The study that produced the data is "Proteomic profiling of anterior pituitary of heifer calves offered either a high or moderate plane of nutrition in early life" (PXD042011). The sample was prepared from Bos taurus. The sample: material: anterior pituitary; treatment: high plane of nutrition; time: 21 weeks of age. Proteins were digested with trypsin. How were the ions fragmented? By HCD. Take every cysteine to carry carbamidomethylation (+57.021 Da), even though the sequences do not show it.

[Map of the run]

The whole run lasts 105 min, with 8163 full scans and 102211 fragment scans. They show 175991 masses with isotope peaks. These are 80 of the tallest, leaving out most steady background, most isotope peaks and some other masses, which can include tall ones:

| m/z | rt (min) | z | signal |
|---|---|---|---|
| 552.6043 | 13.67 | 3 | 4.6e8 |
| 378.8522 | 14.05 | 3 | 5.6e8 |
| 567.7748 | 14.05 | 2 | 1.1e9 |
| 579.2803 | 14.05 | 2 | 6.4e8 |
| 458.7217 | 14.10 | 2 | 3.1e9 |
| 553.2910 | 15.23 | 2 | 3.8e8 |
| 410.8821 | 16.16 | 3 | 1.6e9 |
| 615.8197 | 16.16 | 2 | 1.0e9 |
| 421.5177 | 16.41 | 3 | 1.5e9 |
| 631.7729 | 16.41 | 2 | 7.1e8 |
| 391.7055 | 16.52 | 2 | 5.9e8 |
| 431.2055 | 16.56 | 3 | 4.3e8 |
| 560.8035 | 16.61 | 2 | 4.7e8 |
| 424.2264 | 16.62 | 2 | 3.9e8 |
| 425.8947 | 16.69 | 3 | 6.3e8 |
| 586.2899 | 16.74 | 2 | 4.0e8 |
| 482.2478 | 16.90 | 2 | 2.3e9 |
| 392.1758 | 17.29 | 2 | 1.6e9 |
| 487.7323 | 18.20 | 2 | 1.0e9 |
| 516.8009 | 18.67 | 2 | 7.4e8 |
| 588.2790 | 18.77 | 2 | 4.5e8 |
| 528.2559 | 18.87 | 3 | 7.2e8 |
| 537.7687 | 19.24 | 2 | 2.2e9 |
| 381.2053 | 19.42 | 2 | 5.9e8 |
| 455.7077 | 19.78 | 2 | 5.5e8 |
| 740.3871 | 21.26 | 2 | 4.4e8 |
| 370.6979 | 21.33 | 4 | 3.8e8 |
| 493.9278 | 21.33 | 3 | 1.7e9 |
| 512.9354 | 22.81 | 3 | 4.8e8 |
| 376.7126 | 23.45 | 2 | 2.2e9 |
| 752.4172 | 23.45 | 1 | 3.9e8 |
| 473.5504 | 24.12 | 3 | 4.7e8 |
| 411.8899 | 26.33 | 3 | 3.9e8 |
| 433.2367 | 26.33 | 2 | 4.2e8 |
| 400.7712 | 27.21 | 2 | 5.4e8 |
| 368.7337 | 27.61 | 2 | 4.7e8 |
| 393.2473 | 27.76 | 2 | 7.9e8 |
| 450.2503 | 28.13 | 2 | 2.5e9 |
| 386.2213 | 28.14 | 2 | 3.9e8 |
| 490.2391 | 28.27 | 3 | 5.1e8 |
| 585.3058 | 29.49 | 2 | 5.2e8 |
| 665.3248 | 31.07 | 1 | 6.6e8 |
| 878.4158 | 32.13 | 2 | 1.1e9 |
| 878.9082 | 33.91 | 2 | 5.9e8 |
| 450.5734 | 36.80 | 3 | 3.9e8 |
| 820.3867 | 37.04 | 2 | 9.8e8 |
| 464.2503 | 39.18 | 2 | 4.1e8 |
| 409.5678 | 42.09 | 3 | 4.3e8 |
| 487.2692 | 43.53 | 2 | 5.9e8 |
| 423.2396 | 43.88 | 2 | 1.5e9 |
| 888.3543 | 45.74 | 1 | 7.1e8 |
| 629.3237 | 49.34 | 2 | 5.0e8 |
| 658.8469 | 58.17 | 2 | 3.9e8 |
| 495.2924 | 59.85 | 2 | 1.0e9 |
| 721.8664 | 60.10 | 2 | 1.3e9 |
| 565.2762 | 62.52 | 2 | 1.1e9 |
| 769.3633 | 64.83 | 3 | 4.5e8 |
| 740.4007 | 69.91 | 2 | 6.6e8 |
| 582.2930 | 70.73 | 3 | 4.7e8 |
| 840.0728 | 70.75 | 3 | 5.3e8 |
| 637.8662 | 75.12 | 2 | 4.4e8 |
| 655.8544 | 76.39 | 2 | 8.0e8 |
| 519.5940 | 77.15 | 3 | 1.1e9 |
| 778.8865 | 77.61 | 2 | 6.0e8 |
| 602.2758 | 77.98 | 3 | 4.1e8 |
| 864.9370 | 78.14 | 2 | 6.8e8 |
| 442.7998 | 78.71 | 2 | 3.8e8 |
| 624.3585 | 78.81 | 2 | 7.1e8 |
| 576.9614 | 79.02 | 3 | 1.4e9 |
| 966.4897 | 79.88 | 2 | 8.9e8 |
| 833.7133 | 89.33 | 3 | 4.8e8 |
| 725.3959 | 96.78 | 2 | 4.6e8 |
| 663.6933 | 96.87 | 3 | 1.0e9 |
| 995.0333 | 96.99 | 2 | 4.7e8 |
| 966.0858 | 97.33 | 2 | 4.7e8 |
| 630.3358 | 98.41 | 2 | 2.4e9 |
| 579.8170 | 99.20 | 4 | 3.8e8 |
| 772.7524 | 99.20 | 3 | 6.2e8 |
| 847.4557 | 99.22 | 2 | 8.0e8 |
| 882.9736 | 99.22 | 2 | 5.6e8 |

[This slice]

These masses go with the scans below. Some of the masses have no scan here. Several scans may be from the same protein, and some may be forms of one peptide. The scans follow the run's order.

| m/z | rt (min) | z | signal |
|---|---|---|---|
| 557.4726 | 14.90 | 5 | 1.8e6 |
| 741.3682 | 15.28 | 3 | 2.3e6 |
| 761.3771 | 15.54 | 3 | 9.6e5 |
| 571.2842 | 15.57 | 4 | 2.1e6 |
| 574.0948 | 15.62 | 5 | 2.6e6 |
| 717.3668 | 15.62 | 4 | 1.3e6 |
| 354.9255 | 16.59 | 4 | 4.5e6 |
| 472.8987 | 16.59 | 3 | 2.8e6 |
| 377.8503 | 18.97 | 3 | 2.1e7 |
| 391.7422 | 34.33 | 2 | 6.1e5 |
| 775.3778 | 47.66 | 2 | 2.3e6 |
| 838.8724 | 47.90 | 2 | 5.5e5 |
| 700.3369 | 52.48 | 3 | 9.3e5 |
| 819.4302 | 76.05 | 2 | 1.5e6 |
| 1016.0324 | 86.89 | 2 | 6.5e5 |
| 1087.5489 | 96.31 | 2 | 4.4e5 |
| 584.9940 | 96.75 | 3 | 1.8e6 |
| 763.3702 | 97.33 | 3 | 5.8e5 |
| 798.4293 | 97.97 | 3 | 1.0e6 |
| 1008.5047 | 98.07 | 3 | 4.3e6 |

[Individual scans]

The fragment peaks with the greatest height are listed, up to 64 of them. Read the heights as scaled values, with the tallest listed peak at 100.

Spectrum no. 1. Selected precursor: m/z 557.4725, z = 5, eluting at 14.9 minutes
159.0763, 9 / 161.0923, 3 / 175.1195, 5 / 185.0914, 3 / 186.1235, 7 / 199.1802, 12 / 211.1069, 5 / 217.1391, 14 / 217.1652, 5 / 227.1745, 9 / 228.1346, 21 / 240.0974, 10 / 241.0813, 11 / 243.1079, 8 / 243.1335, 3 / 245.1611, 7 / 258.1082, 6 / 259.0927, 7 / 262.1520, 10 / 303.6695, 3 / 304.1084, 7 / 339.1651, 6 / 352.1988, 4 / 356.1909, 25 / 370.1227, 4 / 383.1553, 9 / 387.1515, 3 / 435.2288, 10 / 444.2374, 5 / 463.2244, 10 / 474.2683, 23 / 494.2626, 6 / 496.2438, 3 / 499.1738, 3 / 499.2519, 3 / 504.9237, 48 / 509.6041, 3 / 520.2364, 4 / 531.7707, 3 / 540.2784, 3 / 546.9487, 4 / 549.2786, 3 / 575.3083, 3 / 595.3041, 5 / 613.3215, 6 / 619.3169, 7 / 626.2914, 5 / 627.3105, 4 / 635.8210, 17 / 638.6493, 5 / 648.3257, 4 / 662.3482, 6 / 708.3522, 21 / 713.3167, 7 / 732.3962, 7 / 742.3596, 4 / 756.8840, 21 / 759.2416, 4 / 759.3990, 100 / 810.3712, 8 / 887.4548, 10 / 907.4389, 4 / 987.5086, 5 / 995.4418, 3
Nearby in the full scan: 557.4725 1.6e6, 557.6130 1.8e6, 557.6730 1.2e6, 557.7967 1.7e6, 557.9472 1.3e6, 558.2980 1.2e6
Fragment annotation: y1 (175.12), a2 (199.18), b2 (227.17), y2 (262.15), internal EQE (387.15), y8^2 (494.26), y14^3 (509.60), y4 (520.24), y16^3 (595.30), b5 (613.32), y11-17^2 (627.31), y11^2 (635.82), y5 (648.33), b6 (742.36), y6-17 (759.40), y8 (987.51), b18-18^2 (995.44)
Rank 1: ILEQEEEEEQAGKPGEPNKKEESR
Confidence: 90%
Alternatives: none
Source protein: Serrate RNA effector molecule homolog (SRRT, A4IFB1)

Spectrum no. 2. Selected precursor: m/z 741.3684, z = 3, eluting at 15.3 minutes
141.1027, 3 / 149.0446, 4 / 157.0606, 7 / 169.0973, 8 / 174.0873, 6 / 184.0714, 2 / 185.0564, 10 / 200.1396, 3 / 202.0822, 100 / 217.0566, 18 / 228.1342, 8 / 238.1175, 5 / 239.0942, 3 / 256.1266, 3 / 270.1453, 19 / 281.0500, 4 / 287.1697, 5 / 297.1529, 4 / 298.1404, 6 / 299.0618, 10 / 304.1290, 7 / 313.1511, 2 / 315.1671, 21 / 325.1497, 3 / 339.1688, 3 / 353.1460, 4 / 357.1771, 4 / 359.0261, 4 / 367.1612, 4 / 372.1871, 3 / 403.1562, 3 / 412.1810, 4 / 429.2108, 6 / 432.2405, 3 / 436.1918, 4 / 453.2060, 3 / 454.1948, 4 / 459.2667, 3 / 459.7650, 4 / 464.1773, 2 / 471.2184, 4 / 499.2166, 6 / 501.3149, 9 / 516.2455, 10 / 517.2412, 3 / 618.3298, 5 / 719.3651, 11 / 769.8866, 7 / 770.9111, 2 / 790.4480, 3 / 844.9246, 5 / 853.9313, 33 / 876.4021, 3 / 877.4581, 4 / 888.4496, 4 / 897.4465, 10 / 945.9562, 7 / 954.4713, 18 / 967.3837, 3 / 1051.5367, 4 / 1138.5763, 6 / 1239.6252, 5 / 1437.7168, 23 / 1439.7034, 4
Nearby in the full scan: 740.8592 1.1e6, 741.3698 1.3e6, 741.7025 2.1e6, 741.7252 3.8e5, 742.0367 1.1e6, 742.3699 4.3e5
Fragment annotation: internal PA-28 (141.10), internal PA (169.10), a2 (174.09), b2-18 (184.07), b2-17 (185.06), internal NI-28 (200.14), b2 (202.08), internal NI (228.13), internal PAT (270.15), a3 (287.17), b3-18 (297.15), b3-17 (298.14), b3 (315.17), internal SPAT (357.18), b4-17 (412.18), b4 (429.21), b5-17 (499.22), y4 (501.31), b5 (516.25), y14^2 (719.37), y15^2 (769.89), y7 (790.45), y17-18^2 (844.92), y17^2 (853.93), y18-18^2 (888.45), y18^2 (897.45), y19-17^2 (945.96), y19^2 (954.47), y10 (1051.54), y11 (1138.58), y12 (1239.63), y14 (1437.72)
Rank 1: SNINSPATPTTSSSSSTTPTRK
Confidence: 99%
Alternatives: none
Source protein: TP53-binding protein 1 (TP53BP1, E1BDS6)

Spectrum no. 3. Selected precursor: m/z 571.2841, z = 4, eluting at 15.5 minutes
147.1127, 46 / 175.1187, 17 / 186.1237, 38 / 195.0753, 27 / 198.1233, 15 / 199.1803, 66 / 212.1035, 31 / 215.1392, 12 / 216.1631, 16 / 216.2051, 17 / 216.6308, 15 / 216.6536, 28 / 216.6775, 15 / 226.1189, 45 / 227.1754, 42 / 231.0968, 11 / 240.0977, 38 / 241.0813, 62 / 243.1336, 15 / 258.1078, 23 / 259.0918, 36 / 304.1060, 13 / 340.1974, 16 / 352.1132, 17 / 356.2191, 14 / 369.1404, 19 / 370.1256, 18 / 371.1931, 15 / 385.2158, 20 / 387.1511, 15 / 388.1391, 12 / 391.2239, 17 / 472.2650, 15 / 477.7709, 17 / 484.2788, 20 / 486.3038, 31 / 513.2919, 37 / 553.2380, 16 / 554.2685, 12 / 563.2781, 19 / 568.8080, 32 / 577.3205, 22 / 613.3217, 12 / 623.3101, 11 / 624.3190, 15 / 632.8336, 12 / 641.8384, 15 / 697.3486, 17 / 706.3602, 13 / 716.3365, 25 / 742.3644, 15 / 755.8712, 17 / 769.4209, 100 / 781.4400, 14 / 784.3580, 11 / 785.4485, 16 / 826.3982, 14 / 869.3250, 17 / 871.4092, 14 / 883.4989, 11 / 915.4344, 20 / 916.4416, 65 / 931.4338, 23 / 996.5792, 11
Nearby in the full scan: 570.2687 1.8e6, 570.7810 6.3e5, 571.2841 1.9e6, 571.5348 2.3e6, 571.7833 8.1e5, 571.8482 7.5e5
Against scan 1, the neutral mass is about 501.22 Da lighter. Recurring here: scan 1's b2, b5 and b6. Shifted by that mass, divided by the ion's charge: that scan's y5 to 147.11 (y1 here), y11^2 to 385.22 (y7^2 here).
Fragment annotation: y1 (147.11), a2 (199.18), b2 (227.18), internal PNK (340.20), b3 (356.22), internal EQE-18 (369.14), internal LEQ (371.19), y7^2 (385.22), internal EQE (387.15), y9^2 (477.77), b4 (484.28), y4 (486.30), y10^2 (513.29), y11-17^2 (568.81), y11^2 (577.32), b5 (613.32), y12-18^2 (632.83), y12^2 (641.84), y13-18^2 (697.35), y13^2 (706.36), b6 (742.36), y7 (769.42), y15-18^2 (826.40), b7 (871.41)
Rank 1: ILEQEEEEEQAGKPGEPNKK
Confidence: 99%
Alternatives: none
Source protein: Serrate RNA effector molecule homolog (SRRT, A4IFB1)

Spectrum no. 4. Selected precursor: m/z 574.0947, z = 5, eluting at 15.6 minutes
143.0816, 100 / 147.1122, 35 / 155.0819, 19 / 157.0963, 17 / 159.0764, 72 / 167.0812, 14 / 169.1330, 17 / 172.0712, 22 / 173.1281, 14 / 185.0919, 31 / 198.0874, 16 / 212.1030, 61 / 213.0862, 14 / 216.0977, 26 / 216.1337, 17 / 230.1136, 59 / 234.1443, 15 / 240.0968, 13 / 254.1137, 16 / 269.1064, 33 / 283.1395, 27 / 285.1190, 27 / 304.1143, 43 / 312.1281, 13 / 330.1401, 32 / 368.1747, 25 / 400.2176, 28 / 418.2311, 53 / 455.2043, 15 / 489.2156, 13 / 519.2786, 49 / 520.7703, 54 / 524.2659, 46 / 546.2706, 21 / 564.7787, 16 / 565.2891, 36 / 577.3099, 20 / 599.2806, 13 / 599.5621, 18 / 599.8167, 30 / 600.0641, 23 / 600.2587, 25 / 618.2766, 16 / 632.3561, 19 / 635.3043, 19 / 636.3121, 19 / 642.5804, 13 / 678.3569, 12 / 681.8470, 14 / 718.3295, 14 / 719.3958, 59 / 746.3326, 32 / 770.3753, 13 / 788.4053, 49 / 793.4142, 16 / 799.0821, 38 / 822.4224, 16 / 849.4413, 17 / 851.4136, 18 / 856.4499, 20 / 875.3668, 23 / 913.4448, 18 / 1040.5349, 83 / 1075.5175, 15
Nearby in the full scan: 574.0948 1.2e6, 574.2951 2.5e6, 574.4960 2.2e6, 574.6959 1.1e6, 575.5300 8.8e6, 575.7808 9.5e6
Fragment annotation: b2 (143.08), y1 (147.11), internal PS-28 (157.10), internal AS (159.08), internal PS-18 (167.08), internal GN (172.07), internal PS (185.09), internal SAG-18 (198.09), b3-18 (212.10), internal SAG (216.10), y2-18 (216.13), b3 (230.11), y2 (234.14), b4-18 (283.14), internal SHS (312.13), internal SAGN (330.14), y4-18 (400.22), y4 (418.23), y5 (519.28), y10^2 (520.77), y11^2 (577.31), y6 (632.36), y7 (719.40), y15^2 (788.41), y23^3 (799.08), b26^3 (849.44), y8 (856.45), y10 (1040.53)
Rank 1: AASAGNPSSKPHSVPSHTLPSHSITPSSK
Confidence: 99%
Alternatives: none
Source protein: Rho guanine nucleotide exchange factor 7 (ARHGEF7, F1MBM9)

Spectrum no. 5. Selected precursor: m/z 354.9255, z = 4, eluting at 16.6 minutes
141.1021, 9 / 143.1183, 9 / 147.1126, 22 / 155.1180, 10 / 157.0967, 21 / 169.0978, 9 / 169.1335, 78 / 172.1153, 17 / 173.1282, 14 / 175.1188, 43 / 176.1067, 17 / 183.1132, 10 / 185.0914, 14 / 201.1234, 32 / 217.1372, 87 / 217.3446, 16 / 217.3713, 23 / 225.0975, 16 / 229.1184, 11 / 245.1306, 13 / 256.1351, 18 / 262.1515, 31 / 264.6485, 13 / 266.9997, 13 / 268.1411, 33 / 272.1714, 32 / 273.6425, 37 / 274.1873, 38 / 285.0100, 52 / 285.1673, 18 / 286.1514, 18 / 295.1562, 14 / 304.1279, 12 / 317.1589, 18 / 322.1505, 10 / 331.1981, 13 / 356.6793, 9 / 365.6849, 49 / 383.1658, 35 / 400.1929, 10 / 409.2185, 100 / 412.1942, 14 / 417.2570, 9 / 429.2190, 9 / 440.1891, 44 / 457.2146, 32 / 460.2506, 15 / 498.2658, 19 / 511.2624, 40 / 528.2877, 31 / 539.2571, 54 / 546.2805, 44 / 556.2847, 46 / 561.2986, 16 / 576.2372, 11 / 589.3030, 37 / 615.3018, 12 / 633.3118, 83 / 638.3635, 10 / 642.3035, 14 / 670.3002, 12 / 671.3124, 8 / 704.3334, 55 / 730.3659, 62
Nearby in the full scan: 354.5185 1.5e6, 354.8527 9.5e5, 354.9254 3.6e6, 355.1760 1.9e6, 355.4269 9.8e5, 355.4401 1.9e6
Fragment annotation: internal GV (157.10), y1 (175.12), internal PS (185.09), internal SH (225.10), y2 (262.15), b2-17 (268.14), y4^2 (273.64), b2 (285.17), y5^2 (317.16), internal PSH (322.15), y6-18^2 (356.68), y6^2 (365.68), b3-17 (383.17), b3 (400.19), y3 (409.22), a4 (429.22), b4-17 (440.19), b4 (457.21), a5 (528.29), b5-17 (539.26), y4 (546.28), b5 (556.28), y5-18 (615.30), y5 (633.31), b6-17 (670.30), y6 (730.37)
Rank 1: QRN(+0.98)GVMPSHFSR
Confidence: 99%
Alternatives: none
Source protein: Small ribosomal subunit protein eS19 (RPS19, Q32PD5)

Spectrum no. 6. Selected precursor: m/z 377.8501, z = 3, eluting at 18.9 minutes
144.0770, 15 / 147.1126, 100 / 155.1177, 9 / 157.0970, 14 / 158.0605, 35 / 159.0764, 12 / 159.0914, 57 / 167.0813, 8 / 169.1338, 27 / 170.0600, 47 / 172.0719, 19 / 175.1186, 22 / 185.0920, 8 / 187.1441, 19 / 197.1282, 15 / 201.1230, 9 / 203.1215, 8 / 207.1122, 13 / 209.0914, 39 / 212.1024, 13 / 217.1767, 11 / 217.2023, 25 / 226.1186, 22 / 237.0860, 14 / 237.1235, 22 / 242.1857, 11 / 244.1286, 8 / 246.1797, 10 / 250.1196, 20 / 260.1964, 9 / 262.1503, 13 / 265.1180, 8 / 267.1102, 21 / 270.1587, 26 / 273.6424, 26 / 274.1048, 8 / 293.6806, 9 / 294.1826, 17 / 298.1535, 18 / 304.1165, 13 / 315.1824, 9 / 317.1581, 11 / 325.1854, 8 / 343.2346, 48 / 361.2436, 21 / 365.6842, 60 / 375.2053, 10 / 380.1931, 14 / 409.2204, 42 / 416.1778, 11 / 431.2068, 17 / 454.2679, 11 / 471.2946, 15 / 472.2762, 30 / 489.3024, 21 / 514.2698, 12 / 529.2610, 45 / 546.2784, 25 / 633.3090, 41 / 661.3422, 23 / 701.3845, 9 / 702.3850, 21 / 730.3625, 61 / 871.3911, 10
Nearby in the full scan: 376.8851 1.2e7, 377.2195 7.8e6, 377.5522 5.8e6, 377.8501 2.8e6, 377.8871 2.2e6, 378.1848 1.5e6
Against scan 5, this peptide measures about 285.14 Da lighter. The peaks in common include scan 5's y2, y3, y4, y4^2, y5, y5^2, y6 and y6^2. Moved by the same mass: that scan's b4 to 172.07 (b2 here).
Fragment annotation: a2 (144.08), b2 (172.07), y1 (175.12), y2 (262.15), y4^2 (273.64), y5^2 (317.16), y6^2 (365.68), y3 (409.22), y7^2 (431.21), y4 (546.28), y5 (633.31), y6 (730.36)
Rank 1: NGVMPSHFSR
Confidence: 99%
Alternatives: none
Source protein: Small ribosomal subunit protein eS19 (RPS19, Q32PD5)

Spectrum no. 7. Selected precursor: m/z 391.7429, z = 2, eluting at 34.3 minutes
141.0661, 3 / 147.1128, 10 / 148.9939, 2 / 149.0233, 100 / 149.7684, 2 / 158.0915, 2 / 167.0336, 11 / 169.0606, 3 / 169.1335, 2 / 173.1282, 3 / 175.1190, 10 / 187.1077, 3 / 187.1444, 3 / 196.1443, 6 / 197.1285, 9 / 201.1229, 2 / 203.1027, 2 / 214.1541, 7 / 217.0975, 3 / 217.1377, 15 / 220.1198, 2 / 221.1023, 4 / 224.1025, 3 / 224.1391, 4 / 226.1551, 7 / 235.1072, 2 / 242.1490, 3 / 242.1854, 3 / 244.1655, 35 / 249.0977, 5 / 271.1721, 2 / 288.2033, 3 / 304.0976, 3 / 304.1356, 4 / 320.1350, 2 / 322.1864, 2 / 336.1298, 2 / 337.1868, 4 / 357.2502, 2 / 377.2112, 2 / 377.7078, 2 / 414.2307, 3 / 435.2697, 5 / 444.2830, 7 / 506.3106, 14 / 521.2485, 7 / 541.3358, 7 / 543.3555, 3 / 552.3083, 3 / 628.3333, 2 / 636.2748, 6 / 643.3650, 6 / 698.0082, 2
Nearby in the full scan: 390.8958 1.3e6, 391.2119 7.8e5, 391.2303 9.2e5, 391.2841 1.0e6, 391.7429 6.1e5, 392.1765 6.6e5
Fragment annotation: y1 (147.11), a2 (214.15), b2-18 (224.14), y2-18 (226.16), b2 (242.15), y2 (244.17), y5^2 (271.17), y3 (357.25), y4 (444.28), y5 (541.34)
Rank 1: QLPSIPK
Confidence: 99%
Alternatives: none
Source protein: AKT-interacting protein (AKTIP, A0A3Q1MGX6)

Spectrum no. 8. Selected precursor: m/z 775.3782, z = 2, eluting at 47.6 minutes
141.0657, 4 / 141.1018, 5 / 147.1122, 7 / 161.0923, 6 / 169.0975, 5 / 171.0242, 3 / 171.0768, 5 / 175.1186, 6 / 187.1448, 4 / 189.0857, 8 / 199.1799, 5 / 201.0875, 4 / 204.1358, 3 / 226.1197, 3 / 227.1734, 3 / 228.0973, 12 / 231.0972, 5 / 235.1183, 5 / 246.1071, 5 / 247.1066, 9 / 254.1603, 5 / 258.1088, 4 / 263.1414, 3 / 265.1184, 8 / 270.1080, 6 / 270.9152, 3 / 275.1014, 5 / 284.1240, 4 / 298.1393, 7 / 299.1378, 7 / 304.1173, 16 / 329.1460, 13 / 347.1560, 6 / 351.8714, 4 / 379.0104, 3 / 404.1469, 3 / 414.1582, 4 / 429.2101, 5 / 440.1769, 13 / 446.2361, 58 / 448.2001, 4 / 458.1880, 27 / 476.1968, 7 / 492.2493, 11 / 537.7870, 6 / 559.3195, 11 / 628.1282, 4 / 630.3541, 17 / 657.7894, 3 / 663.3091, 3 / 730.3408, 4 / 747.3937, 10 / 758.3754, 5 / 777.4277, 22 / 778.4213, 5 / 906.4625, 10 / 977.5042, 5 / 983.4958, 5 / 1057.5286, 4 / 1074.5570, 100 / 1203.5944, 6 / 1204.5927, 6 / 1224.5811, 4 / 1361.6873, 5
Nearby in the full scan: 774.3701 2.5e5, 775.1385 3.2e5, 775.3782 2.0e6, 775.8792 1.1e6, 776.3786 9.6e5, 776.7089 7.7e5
Fragment annotation: internal PA-28 (141.10), a2 (161.09), internal PA (169.10), b2-18 (171.08), y1 (175.12), b2 (189.09), internal AE (201.09), b3-18 (228.10), internal TE (231.10), b3 (246.11), internal EPA (298.14), b4-18 (329.15), b4 (347.16), y4-17 (429.21), y4 (446.24), a5 (448.20), b5-18 (458.19), b5 (476.20), y10^2 (537.79), y5 (559.32), y6 (630.35), y7 (777.43), y8 (906.46), y9 (977.50), y10-17 (1057.53), y10 (1074.56), y11 (1203.59), y11 M+1 (1204.59), y13 (1361.69)
Rank 1: TSGTEPAEFALPSSR
Confidence: 99%
Alternatives: none
Source protein: TP53-binding protein 1 (TP53BP1, E1BDS6)

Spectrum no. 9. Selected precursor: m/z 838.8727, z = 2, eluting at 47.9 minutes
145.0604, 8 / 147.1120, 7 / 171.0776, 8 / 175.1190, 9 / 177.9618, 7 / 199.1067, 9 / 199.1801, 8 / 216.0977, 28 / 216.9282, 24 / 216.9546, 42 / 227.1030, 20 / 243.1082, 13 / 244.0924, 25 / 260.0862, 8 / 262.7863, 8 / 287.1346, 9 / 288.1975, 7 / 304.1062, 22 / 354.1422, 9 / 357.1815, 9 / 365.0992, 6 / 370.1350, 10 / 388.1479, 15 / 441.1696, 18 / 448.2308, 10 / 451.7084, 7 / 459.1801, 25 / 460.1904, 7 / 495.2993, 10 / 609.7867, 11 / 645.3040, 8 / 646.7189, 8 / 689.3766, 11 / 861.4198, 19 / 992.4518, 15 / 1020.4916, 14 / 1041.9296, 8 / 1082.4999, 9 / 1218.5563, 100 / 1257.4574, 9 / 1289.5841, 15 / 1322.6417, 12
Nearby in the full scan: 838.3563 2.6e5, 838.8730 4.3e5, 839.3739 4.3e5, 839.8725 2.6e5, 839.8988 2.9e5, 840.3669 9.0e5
Fragment annotation: a2 (145.06), y1 (175.12), internal PE-28 (199.11), internal SGA (216.10), internal PE (227.10), internal DQ (244.09), b3 (260.09), internal SGAA (287.13), y2 (288.20), b5-18 (370.14), b5 (388.15), b6-18 (441.17), y3 (448.23), b6 (459.18), y10^2 (609.79), y11^2 (645.30), y5 (689.38), y7 (861.42), y8 (992.45), y10 (1218.56), y11 (1289.58)
Rank 1: GDSGAAPEMGDQLCLR
Confidence: 99%
Alternatives: none
Source protein: TP53-binding protein 1 (TP53BP1, E1BDS6)

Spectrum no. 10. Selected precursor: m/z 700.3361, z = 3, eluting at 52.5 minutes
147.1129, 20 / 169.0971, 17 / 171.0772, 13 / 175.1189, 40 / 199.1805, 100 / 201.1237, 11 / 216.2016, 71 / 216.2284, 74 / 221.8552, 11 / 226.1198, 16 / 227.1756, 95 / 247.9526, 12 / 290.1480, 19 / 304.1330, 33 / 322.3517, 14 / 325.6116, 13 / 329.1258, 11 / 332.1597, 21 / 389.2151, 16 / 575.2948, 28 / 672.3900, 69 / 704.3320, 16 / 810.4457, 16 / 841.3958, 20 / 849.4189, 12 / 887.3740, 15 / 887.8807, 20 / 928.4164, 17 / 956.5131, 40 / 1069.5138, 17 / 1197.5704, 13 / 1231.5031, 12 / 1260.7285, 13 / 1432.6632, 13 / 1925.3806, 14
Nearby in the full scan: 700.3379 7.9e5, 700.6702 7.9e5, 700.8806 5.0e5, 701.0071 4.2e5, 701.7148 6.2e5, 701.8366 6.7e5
Fragment annotation: y1 (175.12), a2 (199.18), b2 (227.18), y2 (290.15), y3 (389.22), y4 (575.29), y5 (704.33), y6 (841.40), y14^2 (887.37), y14^2 M+1 (887.88), y15-17^2 (928.42), y8 (1069.51), y9 (1197.57)
Rank 1: ILVSCSNQQDLHEWVDR
Confidence: 99%
Alternatives: none
Source protein: Rho guanine nucleotide exchange factor 7 (ARHGEF7, F1MBM9)

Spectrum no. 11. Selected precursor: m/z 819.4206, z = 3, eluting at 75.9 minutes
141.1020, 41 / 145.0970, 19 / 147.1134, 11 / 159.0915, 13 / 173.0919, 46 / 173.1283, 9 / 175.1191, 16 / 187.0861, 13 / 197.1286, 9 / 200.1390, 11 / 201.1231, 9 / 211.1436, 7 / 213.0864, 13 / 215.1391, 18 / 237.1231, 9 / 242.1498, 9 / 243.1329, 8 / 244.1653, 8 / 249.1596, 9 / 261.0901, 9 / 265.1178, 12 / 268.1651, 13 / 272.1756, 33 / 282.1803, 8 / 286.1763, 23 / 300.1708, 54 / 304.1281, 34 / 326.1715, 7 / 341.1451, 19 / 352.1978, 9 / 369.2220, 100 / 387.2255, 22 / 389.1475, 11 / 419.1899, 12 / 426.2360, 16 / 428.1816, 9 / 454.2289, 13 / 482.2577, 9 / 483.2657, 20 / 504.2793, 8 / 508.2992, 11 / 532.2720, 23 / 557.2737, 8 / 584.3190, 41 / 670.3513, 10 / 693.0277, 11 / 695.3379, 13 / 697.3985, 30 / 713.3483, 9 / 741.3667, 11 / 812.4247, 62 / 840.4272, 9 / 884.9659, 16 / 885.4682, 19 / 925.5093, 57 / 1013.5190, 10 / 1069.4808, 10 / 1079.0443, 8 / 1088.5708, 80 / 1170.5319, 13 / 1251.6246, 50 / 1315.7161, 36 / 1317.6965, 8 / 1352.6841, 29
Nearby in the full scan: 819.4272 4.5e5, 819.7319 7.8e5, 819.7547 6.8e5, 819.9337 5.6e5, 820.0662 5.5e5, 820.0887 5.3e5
Fragment annotation: y1 (147.11), W immonium (159.09), y2 (244.17), a2 (272.18), b2 (300.17), y4 (504.28), y15^2 (884.97), y15^2 M+1 (885.47), y17^2 (1013.52), y18^2 (1079.04), y11 (1315.72)
Rank 1: LWMEQPENIPTCIALRPYPK
Confidence: 90%
Alternatives: none
Source protein: Putative peptidyl-tRNA hydrolase PTRHD1 (PTRHD1, Q3SZ85)
Likely also present: TALTYYLDITNPPR (2+), giving b2 (173.09), y1 (175.12), b3 (286.18), y3 (369.22), b4 (387.23), y4 (483.27), y6 (697.40), b6 (713.35), y7 (812.42), y8 (925.51), y9 (1088.57), y11 (1352.68)

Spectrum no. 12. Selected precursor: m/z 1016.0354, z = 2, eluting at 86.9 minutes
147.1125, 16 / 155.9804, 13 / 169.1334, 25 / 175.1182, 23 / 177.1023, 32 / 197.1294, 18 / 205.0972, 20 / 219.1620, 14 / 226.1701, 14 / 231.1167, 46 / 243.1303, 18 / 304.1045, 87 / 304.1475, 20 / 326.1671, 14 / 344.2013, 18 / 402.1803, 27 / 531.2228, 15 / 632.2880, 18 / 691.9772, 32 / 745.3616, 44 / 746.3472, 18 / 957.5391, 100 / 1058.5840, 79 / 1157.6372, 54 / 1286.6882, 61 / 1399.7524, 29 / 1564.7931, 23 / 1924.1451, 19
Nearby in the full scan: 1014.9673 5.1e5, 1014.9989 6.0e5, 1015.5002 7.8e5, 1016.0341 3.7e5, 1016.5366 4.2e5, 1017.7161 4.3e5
Fragment annotation: y1 (175.12), b2 (231.12), b3 (344.20), internal ICQ (402.18), internal CQLE (531.22), b5 (632.29), b6 (745.36), y9 (957.54), y10 (1058.58), y11 (1157.64), y12 (1286.69), y13 (1399.75)
Rank 1: VMICQLEVTPATSLEALR
Confidence: 90%
Alternatives: none
Source protein: Ribokinase (RBKS, A0AAA9S900)

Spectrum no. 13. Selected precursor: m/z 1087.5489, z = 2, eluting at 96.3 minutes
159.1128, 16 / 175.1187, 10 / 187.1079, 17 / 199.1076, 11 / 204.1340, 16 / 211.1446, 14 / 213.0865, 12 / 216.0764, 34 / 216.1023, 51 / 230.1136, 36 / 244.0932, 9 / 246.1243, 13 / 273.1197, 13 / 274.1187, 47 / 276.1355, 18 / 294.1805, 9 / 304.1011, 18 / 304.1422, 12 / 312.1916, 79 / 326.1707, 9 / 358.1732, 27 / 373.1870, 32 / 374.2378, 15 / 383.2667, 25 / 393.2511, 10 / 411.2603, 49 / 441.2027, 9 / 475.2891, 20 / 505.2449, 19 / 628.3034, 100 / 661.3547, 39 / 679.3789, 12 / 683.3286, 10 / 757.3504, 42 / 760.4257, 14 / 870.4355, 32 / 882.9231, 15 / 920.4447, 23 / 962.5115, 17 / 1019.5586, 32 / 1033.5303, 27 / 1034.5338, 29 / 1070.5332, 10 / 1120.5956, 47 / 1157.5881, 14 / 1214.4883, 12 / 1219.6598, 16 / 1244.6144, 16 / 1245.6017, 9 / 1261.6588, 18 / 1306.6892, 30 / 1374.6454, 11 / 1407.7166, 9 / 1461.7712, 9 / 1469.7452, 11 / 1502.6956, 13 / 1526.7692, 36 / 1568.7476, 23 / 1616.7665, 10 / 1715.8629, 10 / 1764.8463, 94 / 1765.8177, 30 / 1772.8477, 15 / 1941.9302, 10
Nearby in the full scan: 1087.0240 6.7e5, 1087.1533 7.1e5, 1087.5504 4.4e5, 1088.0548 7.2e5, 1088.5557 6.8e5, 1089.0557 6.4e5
Fragment annotation: y1 (175.12), a2 (246.12), b2 (274.12), b3 (373.19), y5-18 (661.35), y5 (679.38), y6-18 (760.43), y8 (962.51), y9 (1019.56), y10 (1120.60), y11 (1219.66), y12 (1306.69), y13 (1469.75), y14 (1526.77)
Rank 1: SWVFQGYSVTGPSVYELVR
Confidence: 99%
Alternatives: none
Source protein: Glutamine amidotransferase-like class 1 domain-containing protein 1 (GATD1, Q29RZ1)
Likely also present: SVSQGFCFNILCVGETGLGK (2+), giving b2 (187.11), y2 (204.13), y4 (374.24), y5 (475.29), y9 (920.44), y10 (1033.53), y13 (1407.72)

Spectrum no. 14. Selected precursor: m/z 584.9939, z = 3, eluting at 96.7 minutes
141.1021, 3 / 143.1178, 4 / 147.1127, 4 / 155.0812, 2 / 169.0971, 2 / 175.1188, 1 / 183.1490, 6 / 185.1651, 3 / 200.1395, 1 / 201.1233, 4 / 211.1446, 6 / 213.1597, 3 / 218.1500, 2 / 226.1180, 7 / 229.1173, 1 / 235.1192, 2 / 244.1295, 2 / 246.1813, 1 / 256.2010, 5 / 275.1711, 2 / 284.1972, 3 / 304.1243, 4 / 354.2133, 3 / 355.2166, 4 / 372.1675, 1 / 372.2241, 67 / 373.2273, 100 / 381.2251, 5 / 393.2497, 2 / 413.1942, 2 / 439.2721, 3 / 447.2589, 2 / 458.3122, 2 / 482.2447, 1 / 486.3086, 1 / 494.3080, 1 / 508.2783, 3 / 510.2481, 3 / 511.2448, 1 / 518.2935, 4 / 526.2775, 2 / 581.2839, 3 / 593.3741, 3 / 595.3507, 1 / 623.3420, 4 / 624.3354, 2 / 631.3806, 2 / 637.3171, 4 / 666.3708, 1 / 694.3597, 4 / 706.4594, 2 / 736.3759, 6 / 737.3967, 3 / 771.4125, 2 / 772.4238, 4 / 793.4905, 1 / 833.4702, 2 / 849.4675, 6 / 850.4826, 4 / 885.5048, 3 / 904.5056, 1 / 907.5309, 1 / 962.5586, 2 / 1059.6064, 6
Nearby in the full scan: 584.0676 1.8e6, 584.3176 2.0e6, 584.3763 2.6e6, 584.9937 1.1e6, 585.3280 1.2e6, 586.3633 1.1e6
Fragment annotation: a2 (141.10), y1 (147.11), b2 (169.10), b3 (226.12), y2 (246.18), y3 (393.25), y4 (508.28), b6 (581.28), y5 (637.32), a7 (666.37), b7 (694.36), y6 (736.38), y7 (849.47), b9 (904.51), y8 (962.56), y9 (1059.61)
Rank 1: APGFAHLPLIVEDFVK
Confidence: 99%
Alternatives: none
Source protein: Glutamine amidotransferase-like class 1 domain-containing protein 1 (GATD1, Q29RZ1)
Likely also present: DINQEVYNFLATAGAK (3+), giving y2 (218.15), b2 (229.12), y3 (275.17), y5 (447.26), y6 (518.29), y7 (631.38)

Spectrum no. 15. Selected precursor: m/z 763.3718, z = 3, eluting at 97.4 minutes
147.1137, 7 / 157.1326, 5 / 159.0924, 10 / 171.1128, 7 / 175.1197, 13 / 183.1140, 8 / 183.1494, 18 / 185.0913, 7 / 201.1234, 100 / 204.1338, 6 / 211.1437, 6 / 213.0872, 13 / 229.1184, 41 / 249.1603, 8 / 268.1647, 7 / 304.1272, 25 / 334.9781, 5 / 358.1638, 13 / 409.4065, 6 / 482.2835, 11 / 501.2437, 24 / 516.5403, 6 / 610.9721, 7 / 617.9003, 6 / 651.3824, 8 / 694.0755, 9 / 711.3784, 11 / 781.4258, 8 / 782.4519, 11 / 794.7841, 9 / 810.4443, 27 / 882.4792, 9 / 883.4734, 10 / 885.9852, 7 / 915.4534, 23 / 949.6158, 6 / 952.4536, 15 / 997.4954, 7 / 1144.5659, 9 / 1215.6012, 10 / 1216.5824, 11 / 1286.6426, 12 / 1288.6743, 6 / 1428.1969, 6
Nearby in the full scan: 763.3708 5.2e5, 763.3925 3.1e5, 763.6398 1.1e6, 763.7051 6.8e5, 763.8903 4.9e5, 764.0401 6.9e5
Fragment annotation: W immonium (159.09), internal GL (171.11), y1 (175.12), a2 (201.12), b2 (229.12), b3 (358.16), y4 (482.28), y7 (781.43), y8 (882.48), y16^2 (915.45), y9 (997.50), y10 (1144.57), y11 (1215.60), y12 (1286.64)
Rank 1: DLETPPYWAAFDTGLEHLGR
Confidence: 99%
Alternatives: none
Source protein: procollagen-proline 3-dioxygenase (P3H3, A0AAA9T1J2)

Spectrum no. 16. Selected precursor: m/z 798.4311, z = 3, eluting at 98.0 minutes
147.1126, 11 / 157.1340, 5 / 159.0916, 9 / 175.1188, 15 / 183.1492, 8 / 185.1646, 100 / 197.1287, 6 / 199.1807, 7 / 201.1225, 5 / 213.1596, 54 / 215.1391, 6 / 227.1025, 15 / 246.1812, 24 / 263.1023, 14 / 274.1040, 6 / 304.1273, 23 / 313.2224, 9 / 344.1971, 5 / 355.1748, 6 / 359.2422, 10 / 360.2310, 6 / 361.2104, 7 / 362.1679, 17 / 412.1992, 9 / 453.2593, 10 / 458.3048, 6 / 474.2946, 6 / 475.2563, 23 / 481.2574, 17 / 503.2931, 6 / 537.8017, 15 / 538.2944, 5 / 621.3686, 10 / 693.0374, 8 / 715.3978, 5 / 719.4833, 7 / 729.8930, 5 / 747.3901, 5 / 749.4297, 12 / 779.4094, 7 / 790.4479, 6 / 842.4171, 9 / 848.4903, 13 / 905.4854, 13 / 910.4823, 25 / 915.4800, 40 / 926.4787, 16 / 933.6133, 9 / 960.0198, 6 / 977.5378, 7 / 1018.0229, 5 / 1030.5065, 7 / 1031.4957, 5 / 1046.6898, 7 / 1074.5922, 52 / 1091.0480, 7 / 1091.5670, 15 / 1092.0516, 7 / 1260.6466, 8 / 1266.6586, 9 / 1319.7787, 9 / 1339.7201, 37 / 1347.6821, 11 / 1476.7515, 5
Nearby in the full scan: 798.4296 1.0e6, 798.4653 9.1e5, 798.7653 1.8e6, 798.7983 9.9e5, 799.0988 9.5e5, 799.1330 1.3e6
Fragment annotation: y1 (147.11), a2 (185.16), internal VP (197.13), b2 (213.16), y2 (246.18), internal FD (263.10), internal SGE (274.10), internal PVF (344.20), b3 (360.23), y3 (361.21), y4 (474.29), b4 (475.26), internal PVFH (481.26), y14-18^2 (729.89), y7 (747.39), y17^2 (910.48), y9 (915.48), y18^2 (960.02), y10 (1030.51), y20^2 (1091.05), y13 (1339.72), y14 (1476.75)
Rank 1: LVFDVPVFHPLVDPASGELDVK
Confidence: 99%
Alternatives: none
Source protein: AKT-interacting protein (AKTIP, A0A3Q1MGX6)
Likely also present: KLAPPLVTLLSGEPEVQYVALR (3+), giving y1 (175.12), b3 (313.22), y3 (359.24), y5 (621.37), b7 (719.48), y6 (749.43), b9 (933.61), y8 (977.54), y9 (1074.59)

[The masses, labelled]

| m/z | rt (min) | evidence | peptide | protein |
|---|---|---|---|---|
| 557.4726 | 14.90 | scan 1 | ILEQEEEEEQAGKPGEPNKKEESR | SRRT |
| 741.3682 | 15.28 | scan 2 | SNINSPATPTTSSSSSTTPTRK | TP53BP1 |
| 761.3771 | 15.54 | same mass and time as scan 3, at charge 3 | ILEQEEEEEQAGKPGEPNKK | SRRT |
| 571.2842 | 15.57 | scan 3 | ILEQEEEEEQAGKPGEPNKK | SRRT |
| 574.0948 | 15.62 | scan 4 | AASAGNPSSKPHSVPSHTLPSHSITPSSK | ARHGEF7 |
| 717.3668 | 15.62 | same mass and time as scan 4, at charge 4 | AASAGNPSSKPHSVPSHTLPSHSITPSSK | ARHGEF7 |
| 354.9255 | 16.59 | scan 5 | QRN(+0.98)GVMPSHFSR | RPS19 |
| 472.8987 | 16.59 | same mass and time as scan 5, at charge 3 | QRN(+0.98)GVMPSHFSR | RPS19 |
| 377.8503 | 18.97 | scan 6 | NGVMPSHFSR | RPS19 |
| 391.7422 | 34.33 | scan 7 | QLPSIPK | AKTIP |
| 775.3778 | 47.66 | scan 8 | TSGTEPAEFALPSSR | TP53BP1 |
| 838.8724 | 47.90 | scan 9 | GDSGAAPEMGDQLCLR | TP53BP1 |
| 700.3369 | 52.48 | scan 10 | ILVSCSNQQDLHEWVDR | ARHGEF7 |
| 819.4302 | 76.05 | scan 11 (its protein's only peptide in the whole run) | LWMEQPENIPTCIALRPYPK | PTRHD1 (rests on one peptide) |
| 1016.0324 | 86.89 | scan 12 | VMICQLEVTPATSLEALR | RBKS |
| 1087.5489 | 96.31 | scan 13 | SWVFQGYSVTGPSVYELVR | GATD1 |
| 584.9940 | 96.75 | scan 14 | APGFAHLPLIVEDFVK | GATD1 |
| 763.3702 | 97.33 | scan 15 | DLETPPYWAAFDTGLEHLGR | P3H3 |
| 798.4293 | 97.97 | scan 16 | LVFDVPVFHPLVDPASGELDVK | AKTIP |
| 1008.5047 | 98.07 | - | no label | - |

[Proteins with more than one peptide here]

- Scans 1 and 3: 2 peptides of Serrate RNA effector molecule homolog (SRRT, A4IFB1). These scans cover residues 267-290 of its 876 residues.
- Scans 2, 8 and 9: 3 peptides of TP53-binding protein 1 (TP53BP1, E1BDS6). These scans cover residues 967-982, 1335-1349 and 1625-1646 of its 1966 residues.
- Scans 4 and 10: 2 peptides of Rho guanine nucleotide exchange factor 7 (ARHGEF7, F1MBM9). These scans cover residues 535-551 and 558-586 of its 862 residues.
- Scans 5 and 6: 2 peptides of Small ribosomal subunit protein eS19 (RPS19, Q32PD5). These scans cover residues 83-94 of its 145 residues.
- Scans 7 and 16: 2 peptides of AKT-interacting protein (AKTIP, A0A3Q1MGX6). These scans cover residues 39-45 and 140-161 of its 292 residues.
- Scans 13 and 14: 2 peptides of Glutamine amidotransferase-like class 1 domain-containing protein 1 (GATD1, Q29RZ1). These scans cover residues 140-174 of its 220 residues.